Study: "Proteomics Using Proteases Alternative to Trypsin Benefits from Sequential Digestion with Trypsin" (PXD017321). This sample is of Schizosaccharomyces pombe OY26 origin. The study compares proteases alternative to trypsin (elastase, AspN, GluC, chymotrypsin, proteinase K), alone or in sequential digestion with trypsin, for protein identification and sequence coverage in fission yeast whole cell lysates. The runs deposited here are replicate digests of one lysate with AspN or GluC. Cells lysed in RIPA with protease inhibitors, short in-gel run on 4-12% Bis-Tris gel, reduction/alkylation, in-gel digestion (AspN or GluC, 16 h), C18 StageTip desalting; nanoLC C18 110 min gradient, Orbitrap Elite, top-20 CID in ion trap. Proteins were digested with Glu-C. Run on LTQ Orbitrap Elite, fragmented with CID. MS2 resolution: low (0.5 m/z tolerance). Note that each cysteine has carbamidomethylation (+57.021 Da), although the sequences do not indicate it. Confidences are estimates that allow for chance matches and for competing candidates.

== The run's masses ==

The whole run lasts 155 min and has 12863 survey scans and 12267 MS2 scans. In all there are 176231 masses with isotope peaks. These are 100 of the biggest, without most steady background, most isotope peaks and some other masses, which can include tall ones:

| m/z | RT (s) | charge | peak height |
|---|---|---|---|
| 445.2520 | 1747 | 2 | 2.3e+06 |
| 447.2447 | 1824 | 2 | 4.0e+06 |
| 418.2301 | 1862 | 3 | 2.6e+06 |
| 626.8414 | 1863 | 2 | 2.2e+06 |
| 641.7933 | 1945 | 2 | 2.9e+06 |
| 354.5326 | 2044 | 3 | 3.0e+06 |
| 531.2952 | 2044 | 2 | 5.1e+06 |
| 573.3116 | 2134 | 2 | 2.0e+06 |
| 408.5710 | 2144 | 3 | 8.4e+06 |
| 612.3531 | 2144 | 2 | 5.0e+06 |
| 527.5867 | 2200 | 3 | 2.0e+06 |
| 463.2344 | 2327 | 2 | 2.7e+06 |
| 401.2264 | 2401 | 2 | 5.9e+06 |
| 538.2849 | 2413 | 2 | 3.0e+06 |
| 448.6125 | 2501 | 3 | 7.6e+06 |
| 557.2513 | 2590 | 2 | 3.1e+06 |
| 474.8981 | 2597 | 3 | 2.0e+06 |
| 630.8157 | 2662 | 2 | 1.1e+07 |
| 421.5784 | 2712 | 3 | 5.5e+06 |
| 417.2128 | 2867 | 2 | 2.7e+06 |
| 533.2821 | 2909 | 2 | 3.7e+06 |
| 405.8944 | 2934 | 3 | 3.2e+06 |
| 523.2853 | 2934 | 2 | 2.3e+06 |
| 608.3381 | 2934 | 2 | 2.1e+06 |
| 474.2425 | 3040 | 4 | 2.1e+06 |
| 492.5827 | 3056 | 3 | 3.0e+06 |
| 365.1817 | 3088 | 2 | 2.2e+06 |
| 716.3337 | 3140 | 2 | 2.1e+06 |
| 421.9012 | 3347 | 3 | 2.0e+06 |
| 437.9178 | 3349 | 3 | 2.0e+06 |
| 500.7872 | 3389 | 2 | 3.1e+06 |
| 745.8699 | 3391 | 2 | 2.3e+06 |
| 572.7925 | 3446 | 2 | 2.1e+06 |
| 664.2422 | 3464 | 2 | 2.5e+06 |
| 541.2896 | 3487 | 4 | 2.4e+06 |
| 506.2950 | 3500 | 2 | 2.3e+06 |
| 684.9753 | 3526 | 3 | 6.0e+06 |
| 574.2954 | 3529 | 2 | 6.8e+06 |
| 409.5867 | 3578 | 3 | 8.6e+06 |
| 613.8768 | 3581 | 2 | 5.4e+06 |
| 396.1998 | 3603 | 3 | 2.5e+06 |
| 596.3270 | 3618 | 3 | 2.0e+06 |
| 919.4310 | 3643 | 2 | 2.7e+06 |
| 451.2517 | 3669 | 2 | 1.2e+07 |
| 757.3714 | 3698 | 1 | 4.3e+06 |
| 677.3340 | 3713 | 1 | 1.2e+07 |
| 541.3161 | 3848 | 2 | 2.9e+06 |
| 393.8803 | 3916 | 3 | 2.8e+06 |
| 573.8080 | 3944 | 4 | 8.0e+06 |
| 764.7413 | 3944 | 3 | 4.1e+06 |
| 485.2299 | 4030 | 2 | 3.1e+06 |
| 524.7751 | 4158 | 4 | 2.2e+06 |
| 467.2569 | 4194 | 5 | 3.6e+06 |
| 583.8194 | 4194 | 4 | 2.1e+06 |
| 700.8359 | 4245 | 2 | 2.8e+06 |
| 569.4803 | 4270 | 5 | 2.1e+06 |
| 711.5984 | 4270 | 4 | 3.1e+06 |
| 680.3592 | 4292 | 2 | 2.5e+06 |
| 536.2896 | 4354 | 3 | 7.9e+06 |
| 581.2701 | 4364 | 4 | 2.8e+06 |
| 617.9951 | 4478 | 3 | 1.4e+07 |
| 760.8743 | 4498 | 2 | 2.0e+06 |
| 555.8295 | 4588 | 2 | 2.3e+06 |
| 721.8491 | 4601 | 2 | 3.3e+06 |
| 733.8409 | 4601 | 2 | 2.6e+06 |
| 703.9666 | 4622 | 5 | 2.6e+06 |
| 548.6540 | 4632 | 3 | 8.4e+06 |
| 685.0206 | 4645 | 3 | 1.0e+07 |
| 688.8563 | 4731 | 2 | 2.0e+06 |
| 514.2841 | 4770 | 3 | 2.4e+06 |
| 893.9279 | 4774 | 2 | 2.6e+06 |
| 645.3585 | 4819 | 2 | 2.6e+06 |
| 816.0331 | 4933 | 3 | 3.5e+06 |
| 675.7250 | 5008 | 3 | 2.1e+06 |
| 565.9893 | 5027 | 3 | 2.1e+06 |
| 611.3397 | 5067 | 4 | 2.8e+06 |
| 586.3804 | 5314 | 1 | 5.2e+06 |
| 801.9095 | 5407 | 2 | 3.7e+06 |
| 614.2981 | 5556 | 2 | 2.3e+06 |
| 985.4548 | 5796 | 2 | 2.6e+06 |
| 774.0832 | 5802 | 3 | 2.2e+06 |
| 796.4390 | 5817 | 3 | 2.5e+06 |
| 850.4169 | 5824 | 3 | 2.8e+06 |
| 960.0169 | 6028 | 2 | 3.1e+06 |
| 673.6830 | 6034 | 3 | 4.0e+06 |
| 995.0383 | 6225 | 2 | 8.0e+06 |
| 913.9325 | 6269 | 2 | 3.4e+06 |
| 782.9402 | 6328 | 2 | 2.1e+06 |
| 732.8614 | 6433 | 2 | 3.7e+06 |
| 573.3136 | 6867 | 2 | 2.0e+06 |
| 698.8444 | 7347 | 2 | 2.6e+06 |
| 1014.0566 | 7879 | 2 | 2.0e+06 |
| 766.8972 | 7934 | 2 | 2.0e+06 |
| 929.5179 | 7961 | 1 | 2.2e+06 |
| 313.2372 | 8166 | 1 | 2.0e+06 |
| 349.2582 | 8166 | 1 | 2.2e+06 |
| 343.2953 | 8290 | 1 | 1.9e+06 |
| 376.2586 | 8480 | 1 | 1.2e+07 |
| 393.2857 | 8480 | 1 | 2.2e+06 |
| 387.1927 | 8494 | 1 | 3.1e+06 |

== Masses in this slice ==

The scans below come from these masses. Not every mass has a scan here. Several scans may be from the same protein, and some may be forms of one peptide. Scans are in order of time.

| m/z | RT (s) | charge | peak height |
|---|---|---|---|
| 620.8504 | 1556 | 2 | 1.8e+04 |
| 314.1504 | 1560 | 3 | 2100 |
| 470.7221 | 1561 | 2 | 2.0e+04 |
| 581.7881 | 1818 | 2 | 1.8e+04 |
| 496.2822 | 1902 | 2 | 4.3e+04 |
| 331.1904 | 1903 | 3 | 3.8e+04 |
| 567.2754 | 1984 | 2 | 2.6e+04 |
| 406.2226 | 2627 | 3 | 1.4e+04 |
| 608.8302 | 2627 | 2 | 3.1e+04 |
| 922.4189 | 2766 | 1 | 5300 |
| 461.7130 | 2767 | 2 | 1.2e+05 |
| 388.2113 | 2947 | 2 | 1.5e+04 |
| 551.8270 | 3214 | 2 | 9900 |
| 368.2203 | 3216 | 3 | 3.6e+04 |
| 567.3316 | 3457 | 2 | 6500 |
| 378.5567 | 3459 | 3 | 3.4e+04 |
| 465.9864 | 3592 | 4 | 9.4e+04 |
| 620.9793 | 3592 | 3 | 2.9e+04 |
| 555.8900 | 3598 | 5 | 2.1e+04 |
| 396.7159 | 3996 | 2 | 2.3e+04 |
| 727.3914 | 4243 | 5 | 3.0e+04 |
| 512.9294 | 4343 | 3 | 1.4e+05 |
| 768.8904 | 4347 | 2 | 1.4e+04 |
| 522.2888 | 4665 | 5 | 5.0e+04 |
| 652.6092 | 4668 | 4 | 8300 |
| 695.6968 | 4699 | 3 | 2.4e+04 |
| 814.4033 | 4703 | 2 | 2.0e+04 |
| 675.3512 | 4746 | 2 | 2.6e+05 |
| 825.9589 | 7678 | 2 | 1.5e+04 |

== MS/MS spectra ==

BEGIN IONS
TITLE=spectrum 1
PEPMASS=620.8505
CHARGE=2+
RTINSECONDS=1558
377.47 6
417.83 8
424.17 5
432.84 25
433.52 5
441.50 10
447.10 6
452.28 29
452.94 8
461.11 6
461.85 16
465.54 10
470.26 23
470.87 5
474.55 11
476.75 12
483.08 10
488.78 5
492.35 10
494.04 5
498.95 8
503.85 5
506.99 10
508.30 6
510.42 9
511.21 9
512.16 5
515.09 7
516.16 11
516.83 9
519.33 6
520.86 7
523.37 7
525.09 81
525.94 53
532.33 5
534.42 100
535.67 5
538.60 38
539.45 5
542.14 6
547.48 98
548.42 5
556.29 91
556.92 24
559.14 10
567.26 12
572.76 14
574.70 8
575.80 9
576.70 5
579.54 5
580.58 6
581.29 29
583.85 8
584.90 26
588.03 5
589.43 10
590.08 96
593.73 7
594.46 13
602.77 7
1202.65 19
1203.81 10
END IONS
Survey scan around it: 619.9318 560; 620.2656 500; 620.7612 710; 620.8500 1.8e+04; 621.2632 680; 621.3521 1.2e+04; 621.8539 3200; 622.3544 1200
Best hit: none found

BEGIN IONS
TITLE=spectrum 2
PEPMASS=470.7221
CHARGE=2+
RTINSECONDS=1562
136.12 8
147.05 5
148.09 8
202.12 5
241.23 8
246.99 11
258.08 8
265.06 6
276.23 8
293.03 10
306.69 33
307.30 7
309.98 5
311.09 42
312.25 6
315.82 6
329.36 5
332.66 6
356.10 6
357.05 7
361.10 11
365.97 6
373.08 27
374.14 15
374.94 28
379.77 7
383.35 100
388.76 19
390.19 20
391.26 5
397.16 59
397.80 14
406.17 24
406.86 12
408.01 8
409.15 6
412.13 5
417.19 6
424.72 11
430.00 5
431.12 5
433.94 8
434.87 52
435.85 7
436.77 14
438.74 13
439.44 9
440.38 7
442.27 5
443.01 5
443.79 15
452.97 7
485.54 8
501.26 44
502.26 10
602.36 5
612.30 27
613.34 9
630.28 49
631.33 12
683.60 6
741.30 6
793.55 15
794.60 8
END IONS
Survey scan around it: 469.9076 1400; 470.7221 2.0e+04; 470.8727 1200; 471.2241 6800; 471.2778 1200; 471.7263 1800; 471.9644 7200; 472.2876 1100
Best hit: TRDKEYE
ID confidence: 99%
Identified fragments: 148.09 = y1, 311.09 = y2, 258.08 = b2, 373.08 = b3, 501.26 = b4, 630.28 = b5, 397.16 = b6++, 293.03 = y2-H2O, 241.23 = b2-NH3, 356.10 = b3-NH3, 612.30 = b5-H2O, 136.12 = imm(Y), 502.26 = b4 isotope, 613.34 = b5-H2O isotope, 631.33 = b5 isotope

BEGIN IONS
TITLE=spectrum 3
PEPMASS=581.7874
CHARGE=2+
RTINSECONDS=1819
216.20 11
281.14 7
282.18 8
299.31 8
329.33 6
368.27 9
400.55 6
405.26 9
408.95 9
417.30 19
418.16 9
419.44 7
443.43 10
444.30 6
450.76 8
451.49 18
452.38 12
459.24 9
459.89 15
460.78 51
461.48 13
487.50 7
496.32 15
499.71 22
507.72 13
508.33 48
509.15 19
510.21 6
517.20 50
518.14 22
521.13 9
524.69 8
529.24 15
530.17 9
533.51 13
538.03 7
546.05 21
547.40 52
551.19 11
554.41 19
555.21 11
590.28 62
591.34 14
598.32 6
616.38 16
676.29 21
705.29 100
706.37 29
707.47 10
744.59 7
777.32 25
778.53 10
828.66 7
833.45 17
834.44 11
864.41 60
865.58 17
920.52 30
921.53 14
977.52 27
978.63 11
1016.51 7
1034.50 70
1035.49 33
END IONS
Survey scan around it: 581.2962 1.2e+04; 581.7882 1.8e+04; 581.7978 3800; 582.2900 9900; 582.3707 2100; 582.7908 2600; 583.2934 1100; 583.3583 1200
Best hit: KGLSTEQRDE
ID confidence: 99%
Identified fragments: 547.40 = y4, 676.29 = y5, 777.32 = y6, 864.41 = y7, 977.52 = y8, 1034.50 = y9, 299.31 = b3, 487.50 = b5, 616.38 = b6, 744.59 = b7, 508.33 = b9++, 529.24 = y4-H2O, 1016.51 = y9-H2O, 281.14 = b3-H2O, 282.18 = b3-NH3, 368.27 = b4-H2O, 598.32 = b6-H2O, 865.58 = y7 isotope, 978.63 = y8 isotope, 1035.49 = y9 isotope

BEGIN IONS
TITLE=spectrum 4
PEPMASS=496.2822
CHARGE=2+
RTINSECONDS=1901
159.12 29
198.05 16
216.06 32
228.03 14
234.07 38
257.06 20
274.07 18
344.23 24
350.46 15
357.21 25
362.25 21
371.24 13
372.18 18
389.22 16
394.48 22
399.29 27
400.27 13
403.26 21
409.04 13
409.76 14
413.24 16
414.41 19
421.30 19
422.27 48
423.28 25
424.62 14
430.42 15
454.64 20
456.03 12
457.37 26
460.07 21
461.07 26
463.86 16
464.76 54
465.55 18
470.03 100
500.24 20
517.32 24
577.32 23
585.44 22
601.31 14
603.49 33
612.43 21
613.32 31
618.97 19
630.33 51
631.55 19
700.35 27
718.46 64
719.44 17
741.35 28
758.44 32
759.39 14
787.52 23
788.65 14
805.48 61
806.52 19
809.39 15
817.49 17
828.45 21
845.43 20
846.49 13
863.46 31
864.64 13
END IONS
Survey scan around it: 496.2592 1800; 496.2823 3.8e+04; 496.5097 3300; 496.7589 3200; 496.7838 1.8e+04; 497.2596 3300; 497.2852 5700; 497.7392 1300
Best hit: WSDKIKSK
ID confidence: 99%
Identified fragments: 234.07 = y2, 362.25 = y3, 603.49 = y5, 718.46 = y6, 805.48 = y7, 403.26 = y7++, 274.07 = b2, 389.22 = b3, 517.32 = b4, 630.33 = b5, 758.44 = b6, 845.43 = b7, 344.23 = y3-H2O, 457.37 = y4-H2O, 585.44 = y5-H2O, 787.52 = y7-H2O, 500.24 = b4-NH3, 613.32 = b5-NH3, 828.45 = b7-NH3, 719.44 = y6 isotope, 759.39 = b6 isotope, 788.65 = y7-H2O isotope, 806.52 = y7 isotope, 846.49 = b7 isotope

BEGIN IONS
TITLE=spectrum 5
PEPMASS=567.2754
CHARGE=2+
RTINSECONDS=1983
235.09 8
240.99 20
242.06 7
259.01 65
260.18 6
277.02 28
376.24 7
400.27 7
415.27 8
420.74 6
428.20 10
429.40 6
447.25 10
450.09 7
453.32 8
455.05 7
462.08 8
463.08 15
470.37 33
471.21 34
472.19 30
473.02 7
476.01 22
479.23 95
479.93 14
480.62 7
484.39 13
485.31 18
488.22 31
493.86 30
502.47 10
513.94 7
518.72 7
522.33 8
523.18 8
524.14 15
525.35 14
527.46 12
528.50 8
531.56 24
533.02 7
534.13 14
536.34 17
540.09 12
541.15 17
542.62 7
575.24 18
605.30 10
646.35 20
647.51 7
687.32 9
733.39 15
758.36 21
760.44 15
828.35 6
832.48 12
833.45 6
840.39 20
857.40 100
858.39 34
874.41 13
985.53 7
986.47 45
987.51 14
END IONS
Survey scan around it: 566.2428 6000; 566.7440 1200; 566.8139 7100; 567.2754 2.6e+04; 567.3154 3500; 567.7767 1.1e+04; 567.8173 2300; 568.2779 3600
Best hit: ASTNNAKAVEE
ID confidence: 99%
Identified fragments: 277.02 = y2, 376.24 = y3, 447.25 = y4, 575.24 = y5, 646.35 = y6, 760.44 = y7, 874.41 = y8, 488.22 = b5, 687.32 = b7, 758.36 = b8, 857.40 = b9, 986.47 = b10, 493.86 = b10++, 479.23 = y9-H2O++, 471.21 = b5-NH3, 541.15 = b6-H2O, 840.39 = b9-NH3, 647.51 = y6 isotope, 858.39 = b9 isotope, 987.51 = b10 isotope

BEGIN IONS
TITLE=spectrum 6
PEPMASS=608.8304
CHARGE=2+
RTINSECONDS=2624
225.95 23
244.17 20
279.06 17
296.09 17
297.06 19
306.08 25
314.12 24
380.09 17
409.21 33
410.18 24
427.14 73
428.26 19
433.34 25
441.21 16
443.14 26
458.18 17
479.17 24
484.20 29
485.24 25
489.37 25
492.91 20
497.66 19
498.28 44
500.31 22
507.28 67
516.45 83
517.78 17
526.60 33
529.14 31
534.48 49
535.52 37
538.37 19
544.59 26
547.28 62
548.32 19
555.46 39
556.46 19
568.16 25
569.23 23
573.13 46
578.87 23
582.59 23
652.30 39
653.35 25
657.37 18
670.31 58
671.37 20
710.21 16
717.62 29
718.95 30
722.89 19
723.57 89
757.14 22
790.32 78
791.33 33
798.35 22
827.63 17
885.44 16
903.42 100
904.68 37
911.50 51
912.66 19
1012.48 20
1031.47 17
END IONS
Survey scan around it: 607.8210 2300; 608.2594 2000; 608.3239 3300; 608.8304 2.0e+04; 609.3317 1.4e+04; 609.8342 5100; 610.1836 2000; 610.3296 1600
Best hit: ANKLKDQLTGE
ID confidence: 99%
Identified fragments: 306.08 = y3, 547.28 = y5, 790.32 = y7, 903.42 = y8, 1031.47 = y9, 516.45 = y9++, 314.12 = b3, 427.14 = b4, 670.31 = b6, 798.35 = b7, 911.50 = b8, 1012.48 = b9, 885.44 = y8-H2O, 296.09 = b3-H2O, 297.06 = b3-NH3, 409.21 = b4-H2O, 538.37 = b5-NH3, 652.30 = b6-H2O, 428.26 = b4 isotope, 548.32 = y5 isotope, 671.37 = b6 isotope, 791.33 = y7 isotope, 912.66 = b8 isotope

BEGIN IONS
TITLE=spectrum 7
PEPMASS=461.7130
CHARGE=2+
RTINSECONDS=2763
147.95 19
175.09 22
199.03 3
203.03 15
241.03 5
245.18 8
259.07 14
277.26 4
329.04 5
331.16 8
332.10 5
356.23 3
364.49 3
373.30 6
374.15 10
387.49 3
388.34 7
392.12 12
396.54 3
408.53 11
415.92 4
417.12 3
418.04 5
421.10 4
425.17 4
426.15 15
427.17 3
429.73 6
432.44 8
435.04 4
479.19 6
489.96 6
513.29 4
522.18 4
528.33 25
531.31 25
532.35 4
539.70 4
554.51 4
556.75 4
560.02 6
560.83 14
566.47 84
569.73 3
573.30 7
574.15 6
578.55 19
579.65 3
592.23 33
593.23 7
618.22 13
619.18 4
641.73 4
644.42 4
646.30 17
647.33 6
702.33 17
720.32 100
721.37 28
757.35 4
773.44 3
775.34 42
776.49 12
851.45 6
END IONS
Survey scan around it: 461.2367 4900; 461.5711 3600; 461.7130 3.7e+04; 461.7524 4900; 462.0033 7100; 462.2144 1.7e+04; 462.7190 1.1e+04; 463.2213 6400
Best hit: AMKLSDEE
ID confidence: 99%
Identified fragments: 147.95 = y1, 392.12 = y3, 479.19 = y4, 592.23 = y5, 720.32 = y6, 851.45 = y7, 203.03 = b2, 331.16 = b3, 531.31 = b5, 646.30 = b6, 775.34 = b7, 259.07 = y2-H2O, 374.15 = y3-H2O, 702.33 = y6-H2O, 513.29 = b5-H2O, 757.35 = b7-H2O, 175.09 = a2, 426.15 = y7++ or b4-H2O, 532.35 = b5 isotope, 593.23 = y5 isotope, 647.33 = b6 isotope, 721.37 = y6 isotope, 776.49 = b7 isotope

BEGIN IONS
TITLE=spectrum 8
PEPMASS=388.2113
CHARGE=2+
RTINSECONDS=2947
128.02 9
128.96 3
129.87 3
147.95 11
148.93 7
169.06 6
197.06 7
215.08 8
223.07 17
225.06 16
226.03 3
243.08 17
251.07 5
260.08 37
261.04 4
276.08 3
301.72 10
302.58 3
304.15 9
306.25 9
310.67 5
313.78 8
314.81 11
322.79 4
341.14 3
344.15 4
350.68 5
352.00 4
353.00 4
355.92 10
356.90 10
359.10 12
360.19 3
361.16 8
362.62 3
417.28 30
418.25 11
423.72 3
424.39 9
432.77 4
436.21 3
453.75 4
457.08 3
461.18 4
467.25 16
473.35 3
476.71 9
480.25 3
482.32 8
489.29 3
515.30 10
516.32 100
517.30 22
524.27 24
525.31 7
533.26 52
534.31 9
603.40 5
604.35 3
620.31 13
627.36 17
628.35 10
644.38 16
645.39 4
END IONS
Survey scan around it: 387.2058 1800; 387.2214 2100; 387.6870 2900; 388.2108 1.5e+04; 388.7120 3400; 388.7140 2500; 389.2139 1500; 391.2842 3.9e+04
Best hit: unassigned

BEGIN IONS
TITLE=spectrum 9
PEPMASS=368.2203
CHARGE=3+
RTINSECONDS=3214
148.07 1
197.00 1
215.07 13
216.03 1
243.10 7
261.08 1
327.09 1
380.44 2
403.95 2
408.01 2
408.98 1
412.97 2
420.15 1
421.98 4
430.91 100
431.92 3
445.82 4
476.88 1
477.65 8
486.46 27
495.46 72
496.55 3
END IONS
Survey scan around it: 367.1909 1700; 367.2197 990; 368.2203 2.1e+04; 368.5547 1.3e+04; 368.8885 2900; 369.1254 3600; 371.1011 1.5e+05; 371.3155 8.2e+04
Best hit: LETLRTKLE
ID confidence: 99%
Identified fragments: 430.91 = y7++, 495.46 = y8++, 486.46 = y8-H2O++, 215.07 = a2

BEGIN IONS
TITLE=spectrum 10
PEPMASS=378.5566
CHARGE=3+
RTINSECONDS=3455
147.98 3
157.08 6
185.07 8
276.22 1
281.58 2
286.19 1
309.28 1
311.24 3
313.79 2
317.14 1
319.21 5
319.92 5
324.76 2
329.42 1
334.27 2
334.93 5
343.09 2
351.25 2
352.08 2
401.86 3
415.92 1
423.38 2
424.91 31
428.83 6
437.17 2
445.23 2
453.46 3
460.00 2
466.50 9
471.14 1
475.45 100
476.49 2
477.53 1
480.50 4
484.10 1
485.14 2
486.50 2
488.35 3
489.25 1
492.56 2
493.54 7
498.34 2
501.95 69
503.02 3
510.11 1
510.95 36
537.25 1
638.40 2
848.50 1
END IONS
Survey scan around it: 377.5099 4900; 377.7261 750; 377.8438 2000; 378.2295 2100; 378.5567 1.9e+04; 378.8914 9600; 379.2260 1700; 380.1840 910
Best hit: LATPISKFKE
ID confidence: 99%
Identified fragments: 147.98 = y1, 638.40 = y5, 319.92 = y5++, 424.91 = y7++, 475.45 = y8++, 510.95 = y9++, 185.07 = b2, 466.50 = y8-H2O++, 501.95 = y9-H2O++, 157.08 = a2

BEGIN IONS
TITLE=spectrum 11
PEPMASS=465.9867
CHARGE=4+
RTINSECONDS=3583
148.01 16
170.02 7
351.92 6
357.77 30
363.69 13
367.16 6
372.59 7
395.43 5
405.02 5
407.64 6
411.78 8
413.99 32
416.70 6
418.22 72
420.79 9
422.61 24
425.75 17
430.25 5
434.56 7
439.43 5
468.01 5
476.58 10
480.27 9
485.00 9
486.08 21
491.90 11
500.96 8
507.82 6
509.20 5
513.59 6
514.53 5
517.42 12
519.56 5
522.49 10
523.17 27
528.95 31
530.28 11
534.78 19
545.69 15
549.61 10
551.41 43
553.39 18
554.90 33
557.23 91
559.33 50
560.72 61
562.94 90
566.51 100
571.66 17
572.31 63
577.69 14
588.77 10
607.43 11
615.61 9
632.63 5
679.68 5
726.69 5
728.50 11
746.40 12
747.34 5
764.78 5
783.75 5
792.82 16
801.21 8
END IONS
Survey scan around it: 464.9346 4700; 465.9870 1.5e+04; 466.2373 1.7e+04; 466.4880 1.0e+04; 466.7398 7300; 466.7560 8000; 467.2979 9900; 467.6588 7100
Best hit: WSTKLNHTFNKDQIE
ID confidence: 95%
Identified fragments: 148.01 = y1, 746.40 = y6, 566.51 = y9++, 530.28 = y13+++, 559.33 = y14+++, 485.00 = b8++, 615.61 = b10++, 491.90 = b12+++, 572.31 = b14+++, 747.34 = y6 isotope

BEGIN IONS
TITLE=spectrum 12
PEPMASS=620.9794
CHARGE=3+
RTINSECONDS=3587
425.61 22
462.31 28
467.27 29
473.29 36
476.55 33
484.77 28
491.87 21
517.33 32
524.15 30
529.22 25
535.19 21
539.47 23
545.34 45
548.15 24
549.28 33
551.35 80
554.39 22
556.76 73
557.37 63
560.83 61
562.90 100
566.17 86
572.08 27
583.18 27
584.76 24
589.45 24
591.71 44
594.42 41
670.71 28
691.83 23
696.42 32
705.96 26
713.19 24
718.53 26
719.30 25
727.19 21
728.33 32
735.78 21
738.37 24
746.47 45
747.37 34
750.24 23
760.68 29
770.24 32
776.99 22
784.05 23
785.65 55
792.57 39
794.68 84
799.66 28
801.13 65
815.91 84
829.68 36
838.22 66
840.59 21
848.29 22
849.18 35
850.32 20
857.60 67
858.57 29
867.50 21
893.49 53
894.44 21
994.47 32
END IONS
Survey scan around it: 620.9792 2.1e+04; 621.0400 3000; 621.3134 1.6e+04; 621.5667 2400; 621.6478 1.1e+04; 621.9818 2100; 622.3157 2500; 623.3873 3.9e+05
The same neutral mass as scan 11, at another charge and at about the same time. The peaks in common include scan 11's b8++, y6 and y9++.
Best hit: WSTKLNHTFNKDQIE
ID confidence: 98%
Identified fragments: 746.47 = y6, 893.49 = y7, 994.47 = y8, 566.17 = y9++, 794.68 = y13++, 838.22 = y14++, 867.50 = b7, 484.77 = b8++, 801.13 = b13++, 857.60 = b14++, 894.44 = y7 isotope

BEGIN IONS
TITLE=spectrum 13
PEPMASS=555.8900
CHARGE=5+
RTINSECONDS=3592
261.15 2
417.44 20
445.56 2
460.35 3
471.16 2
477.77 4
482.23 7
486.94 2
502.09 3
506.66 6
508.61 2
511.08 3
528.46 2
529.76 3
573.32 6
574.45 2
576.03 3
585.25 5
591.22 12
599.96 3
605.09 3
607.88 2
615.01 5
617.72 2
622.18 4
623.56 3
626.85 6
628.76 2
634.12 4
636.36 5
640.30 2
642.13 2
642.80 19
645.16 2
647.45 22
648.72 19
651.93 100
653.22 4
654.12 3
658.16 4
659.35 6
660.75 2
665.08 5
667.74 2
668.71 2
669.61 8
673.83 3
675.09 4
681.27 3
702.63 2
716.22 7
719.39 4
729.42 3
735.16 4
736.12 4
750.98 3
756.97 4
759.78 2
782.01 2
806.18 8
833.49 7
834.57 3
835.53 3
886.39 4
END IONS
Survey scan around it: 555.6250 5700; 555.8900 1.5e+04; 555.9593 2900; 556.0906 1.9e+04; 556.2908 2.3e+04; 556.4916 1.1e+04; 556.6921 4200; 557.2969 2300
Best hit: TATSFLHQAKQQPHHTEPYIKALE
ID confidence: 99%
Identified fragments: 261.15 = y2, 460.35 = y4, 573.32 = y5, 833.49 = y7, 417.44 = y7++, 806.18 = y20+++, 886.39 = b8, 648.72 = b17+++, 642.80 = b17-NH3+++ or b17-H2O+++, 574.45 = y5 isotope, 834.57 = y7 isotope

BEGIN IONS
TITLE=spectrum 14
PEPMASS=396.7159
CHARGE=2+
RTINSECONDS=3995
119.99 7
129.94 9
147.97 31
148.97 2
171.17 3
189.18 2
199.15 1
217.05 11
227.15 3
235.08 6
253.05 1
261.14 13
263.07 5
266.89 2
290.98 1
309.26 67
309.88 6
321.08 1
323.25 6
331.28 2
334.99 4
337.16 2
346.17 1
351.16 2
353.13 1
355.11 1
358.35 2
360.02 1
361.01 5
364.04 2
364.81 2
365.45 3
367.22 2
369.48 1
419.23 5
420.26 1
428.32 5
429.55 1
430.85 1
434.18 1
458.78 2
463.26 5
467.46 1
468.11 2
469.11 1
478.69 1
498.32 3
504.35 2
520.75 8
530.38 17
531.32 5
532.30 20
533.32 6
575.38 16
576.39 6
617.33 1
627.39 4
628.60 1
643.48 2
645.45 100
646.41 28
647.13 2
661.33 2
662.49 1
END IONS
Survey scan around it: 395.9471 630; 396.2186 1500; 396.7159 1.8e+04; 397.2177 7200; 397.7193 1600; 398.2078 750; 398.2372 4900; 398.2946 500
Best hit: not identified

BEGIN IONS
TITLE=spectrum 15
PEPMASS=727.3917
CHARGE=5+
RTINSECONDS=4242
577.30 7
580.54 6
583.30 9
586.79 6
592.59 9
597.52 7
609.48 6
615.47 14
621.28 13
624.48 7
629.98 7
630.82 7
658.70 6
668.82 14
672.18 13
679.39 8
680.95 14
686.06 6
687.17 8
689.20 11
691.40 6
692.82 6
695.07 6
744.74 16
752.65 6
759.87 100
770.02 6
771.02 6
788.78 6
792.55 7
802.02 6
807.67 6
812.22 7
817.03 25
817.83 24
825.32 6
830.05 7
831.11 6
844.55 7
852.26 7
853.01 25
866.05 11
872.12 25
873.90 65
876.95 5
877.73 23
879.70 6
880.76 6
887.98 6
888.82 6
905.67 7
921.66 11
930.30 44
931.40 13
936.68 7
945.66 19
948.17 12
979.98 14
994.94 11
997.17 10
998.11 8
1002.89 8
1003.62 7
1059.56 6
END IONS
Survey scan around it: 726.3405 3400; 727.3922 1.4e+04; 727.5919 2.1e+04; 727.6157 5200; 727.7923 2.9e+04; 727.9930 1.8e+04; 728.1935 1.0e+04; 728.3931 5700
Best hit: KVYNLSKRPTGDKSTVLIDVREPDEFKQGAIE
ID confidence: 90%
Identified fragments: 792.55 = y7, 759.87 = y13++, 817.03 = y14++, 873.90 = y15++, 930.30 = y16++, 979.98 = y17++, 744.74 = b13++, 592.59 = b16+++, 921.66 = y8 or y16-NH3++

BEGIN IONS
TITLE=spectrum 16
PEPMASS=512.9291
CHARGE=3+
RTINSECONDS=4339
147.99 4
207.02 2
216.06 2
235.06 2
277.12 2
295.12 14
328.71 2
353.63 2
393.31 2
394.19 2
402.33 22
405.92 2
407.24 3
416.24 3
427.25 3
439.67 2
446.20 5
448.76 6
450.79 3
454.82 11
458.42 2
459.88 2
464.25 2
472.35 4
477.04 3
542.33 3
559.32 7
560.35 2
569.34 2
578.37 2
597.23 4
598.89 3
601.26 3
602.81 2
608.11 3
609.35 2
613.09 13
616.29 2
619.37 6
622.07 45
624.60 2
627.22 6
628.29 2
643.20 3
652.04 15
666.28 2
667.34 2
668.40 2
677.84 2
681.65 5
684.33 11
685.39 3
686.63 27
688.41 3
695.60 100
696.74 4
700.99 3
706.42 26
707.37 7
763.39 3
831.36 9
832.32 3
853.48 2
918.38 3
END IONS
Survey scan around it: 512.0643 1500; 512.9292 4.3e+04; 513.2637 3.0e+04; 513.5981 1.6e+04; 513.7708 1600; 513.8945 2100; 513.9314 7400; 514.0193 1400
Best hit: FSKTYGFSKPVFE
ID confidence: 99%
Identified fragments: 147.99 = y1, 295.12 = y2, 619.37 = y5, 706.42 = y6, 853.48 = y7, 427.25 = y7++, 652.04 = y11++, 235.06 = b2, 464.25 = b4, 627.22 = b5, 684.33 = b6, 831.36 = b7, 416.24 = b7++, 918.38 = b8, 459.88 = b8++, 622.07 = b11++, 688.41 = y6-H2O, 446.20 = b4-H2O, 666.28 = b6-H2O, 613.09 = b11-H2O++, 686.63 = b12-H2O++ or y12-H2O++, 695.60 = b12++ or y12++, 628.29 = b5 isotope, 685.39 = b6 isotope, 707.37 = y6 isotope, 832.32 = b7 isotope

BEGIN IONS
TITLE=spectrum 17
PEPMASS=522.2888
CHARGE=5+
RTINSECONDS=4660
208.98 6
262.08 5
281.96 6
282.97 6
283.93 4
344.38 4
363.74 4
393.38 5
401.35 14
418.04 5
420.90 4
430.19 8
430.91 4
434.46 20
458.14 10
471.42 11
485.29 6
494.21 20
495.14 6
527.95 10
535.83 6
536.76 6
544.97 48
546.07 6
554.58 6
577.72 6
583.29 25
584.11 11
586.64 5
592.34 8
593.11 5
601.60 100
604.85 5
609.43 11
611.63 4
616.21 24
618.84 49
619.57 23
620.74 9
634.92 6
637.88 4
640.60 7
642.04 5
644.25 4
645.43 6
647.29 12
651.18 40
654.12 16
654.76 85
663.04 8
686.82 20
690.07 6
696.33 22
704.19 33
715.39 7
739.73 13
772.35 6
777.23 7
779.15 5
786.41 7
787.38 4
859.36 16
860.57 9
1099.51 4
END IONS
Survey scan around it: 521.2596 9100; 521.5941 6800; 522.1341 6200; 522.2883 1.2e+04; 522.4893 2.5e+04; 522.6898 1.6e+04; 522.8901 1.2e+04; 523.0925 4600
Best hit: HAALEPRYLGGAAVITKSFARIHE
ID confidence: 99%
Identified fragments: 772.35 = y6, 859.36 = y7, 430.19 = y7++, 544.97 = y9++, 601.60 = y10++, 651.18 = y11++, 686.82 = y12++, 458.14 = y12+++, 779.15 = y15++, 696.33 = y19+++, 208.98 = b2, 583.29 = b11++, 618.84 = b12++, 654.76 = b13++, 704.19 = b14++, 494.21 = y8++ or a5

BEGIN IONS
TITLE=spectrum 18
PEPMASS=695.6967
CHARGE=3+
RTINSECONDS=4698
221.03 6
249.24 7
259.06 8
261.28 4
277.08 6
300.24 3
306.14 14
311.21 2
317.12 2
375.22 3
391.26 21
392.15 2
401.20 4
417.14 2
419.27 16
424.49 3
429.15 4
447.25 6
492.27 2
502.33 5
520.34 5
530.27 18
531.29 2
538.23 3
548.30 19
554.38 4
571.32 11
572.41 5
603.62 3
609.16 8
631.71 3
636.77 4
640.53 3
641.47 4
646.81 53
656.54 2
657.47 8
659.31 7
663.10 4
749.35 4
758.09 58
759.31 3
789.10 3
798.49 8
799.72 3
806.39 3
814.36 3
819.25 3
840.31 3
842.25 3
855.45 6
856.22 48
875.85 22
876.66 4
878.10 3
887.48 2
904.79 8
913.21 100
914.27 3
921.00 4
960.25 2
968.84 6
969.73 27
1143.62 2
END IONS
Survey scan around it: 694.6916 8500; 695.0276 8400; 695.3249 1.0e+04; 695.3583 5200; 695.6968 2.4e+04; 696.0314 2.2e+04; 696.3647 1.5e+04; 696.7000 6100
Best hit: SLRLTNLGQCKAGDPVNLE
ID confidence: 99%
Identified fragments: 261.28 = y2, 375.22 = y3, 814.36 = y8, 798.49 = b7, 855.45 = b8, 492.27 = b9++, 1143.62 = b10, 806.39 = b15++, 856.22 = b16++, 913.21 = b17++, 609.16 = b17+++, 969.73 = b18++, 646.81 = b18+++, 904.79 = b17-NH3++, 571.32 = y5 or b5, 758.09 = y14++ or b14++

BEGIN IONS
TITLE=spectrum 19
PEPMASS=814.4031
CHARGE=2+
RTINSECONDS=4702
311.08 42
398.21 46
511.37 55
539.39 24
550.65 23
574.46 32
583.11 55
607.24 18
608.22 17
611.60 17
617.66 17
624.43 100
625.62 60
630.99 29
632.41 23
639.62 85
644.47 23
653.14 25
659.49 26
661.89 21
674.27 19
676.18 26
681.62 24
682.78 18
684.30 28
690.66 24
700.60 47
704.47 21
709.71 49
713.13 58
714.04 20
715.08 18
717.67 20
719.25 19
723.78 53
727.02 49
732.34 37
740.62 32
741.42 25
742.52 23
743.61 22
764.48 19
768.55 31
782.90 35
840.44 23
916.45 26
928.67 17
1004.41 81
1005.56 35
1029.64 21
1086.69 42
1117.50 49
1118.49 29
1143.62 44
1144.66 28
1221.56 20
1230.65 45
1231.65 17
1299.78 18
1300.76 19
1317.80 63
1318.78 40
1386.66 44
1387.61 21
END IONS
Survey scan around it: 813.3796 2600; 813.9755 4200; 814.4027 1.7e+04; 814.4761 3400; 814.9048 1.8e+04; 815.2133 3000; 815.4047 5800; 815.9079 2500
Best hit: LKVGLIGSCTNSSYE
ID confidence: 99%
Identified fragments: 311.08 = y2, 398.21 = y3, 1004.41 = y9, 1117.50 = y10, 1386.66 = y13, 511.37 = b5, 624.43 = b6, 681.62 = b7, 768.55 = b8, 928.67 = b9, 1029.64 = b10, 1143.62 = b11, 1317.80 = b13, 659.49 = b13++, 1299.78 = b13-H2O, 1300.76 = b13-NH3, 1230.65 = y11 or b12, 1005.56 = y9 isotope, 1118.49 = y10 isotope, 1144.66 = b11 isotope, 1318.78 = b13 isotope, 1387.61 = y13 isotope

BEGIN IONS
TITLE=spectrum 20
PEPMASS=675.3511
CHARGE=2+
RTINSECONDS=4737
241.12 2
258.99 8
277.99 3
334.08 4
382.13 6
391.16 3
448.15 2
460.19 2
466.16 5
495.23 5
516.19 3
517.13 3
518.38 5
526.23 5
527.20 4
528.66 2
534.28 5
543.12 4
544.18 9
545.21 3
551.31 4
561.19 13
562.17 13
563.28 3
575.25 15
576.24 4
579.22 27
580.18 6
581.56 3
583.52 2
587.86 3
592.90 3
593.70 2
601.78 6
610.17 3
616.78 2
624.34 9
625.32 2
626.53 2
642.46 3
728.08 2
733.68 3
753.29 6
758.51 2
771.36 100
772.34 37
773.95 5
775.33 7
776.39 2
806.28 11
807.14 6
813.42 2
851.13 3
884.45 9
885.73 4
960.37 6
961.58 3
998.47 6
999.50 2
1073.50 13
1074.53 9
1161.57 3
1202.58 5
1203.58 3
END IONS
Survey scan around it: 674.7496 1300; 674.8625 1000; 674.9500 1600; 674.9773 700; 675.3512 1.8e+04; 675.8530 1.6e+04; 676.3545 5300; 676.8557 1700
Best hit: TSYNLPVGKIEE
ID confidence: 99%
Identified fragments: 575.25 = y5, 771.36 = y7, 884.45 = y8, 998.47 = y9, 1161.57 = y10, 466.16 = b4, 579.22 = b5, 775.33 = b7, 960.37 = b9, 1073.50 = b10, 1202.58 = b11, 258.99 = y2-H2O, 753.29 = y7-H2O, 334.08 = b3-H2O, 448.15 = b4-H2O, 561.19 = b5-H2O, 562.17 = b5-NH3, 551.31 = a5, 563.28 = b5-NH3 isotope, 576.24 = y5 isotope, 580.18 = b5 isotope, 772.34 = y7 isotope, 776.39 = b7 isotope, 999.50 = y9 isotope, 1074.53 = b10 isotope, 1203.58 = b11 isotope

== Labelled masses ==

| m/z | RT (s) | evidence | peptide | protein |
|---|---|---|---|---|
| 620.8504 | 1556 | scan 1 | no label | - |
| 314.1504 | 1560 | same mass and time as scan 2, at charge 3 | TRDKEYE | SPAC9E9.04 |
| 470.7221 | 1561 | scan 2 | TRDKEYE | SPAC9E9.04 |
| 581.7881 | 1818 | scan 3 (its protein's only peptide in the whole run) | KGLSTEQRDE | mtr1 (rests on one peptide) |
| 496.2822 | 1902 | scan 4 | WSDKIKSK | SPAC4H3.07c |
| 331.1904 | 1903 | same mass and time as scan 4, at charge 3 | WSDKIKSK | SPAC4H3.07c |
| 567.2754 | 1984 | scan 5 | ASTNNAKAVEE | SPAC9E9.04 |
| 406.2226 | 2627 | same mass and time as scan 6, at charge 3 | ANKLKDQLTGE | SPAC24C9.06c |
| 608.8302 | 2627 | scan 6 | ANKLKDQLTGE | SPAC24C9.06c |
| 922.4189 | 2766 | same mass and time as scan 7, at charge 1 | AMKLSDEE | SPAC4H3.07c |
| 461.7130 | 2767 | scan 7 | AMKLSDEE | SPAC4H3.07c |
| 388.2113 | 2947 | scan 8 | no label | - |
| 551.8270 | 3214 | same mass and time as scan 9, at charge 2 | LETLRTKLE | SPAC9E9.04 |
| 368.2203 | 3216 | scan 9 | LETLRTKLE | SPAC9E9.04 |
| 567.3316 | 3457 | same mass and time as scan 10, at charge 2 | LATPISKFKE | SPAC24C9.06c |
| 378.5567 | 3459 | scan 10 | LATPISKFKE | SPAC24C9.06c |
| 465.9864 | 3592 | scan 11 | WSTKLNHTFNKDQIE | SPAC24C9.06c |
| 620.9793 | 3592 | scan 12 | WSTKLNHTFNKDQIE | SPAC24C9.06c |
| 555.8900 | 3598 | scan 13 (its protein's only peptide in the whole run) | TATSFLHQAKQQPHHTEPYIKALE | SPAC1805.16c (rests on one peptide) |
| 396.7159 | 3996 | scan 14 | no label | - |
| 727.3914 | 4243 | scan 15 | KVYNLSKRPTGDKSTVLIDVREPDEFKQGAIE | SPAC4H3.07c |
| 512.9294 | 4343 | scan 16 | FSKTYGFSKPVFE | SPAC4H3.07c |
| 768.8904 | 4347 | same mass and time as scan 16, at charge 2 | FSKTYGFSKPVFE | SPAC4H3.07c |
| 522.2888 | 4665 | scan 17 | HAALEPRYLGGAAVITKSFARIHE | SPAC24C9.06c |
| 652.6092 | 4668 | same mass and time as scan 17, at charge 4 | HAALEPRYLGGAAVITKSFARIHE | SPAC24C9.06c |
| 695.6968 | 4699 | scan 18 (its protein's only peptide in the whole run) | SLRLTNLGQCKAGDPVNLE | rib5 (rests on one peptide) |
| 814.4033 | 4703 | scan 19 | LKVGLIGSCTNSSYE | SPAC24C9.06c |
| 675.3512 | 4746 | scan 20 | TSYNLPVGKIEE | SPAC4H3.07c |
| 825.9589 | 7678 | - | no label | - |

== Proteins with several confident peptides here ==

- Scans 2, 5 and 9: 3 peptides of Uncharacterized protein C9E9.04 (SPAC9E9.04, O14290). These scans cover residues 143-169 of its 188 residues.
- Scans 4, 7, 15, 16 and 20: 5 peptides of Putative thiosulfate sulfurtransferase, mitochondrial (SPAC4H3.07c, Q10215). These scans cover residues 33-97 and 135-142 of its 142 residues.
- Scans 6, 10, 11, 12, 17 and 19: 5 peptides of Aconitate hydratase, mitochondrial (SPAC24C9.06c, O13966). These scans cover residues 364-373, 384-398, 635-645, 679-702 and 757-771 of its 789 residues.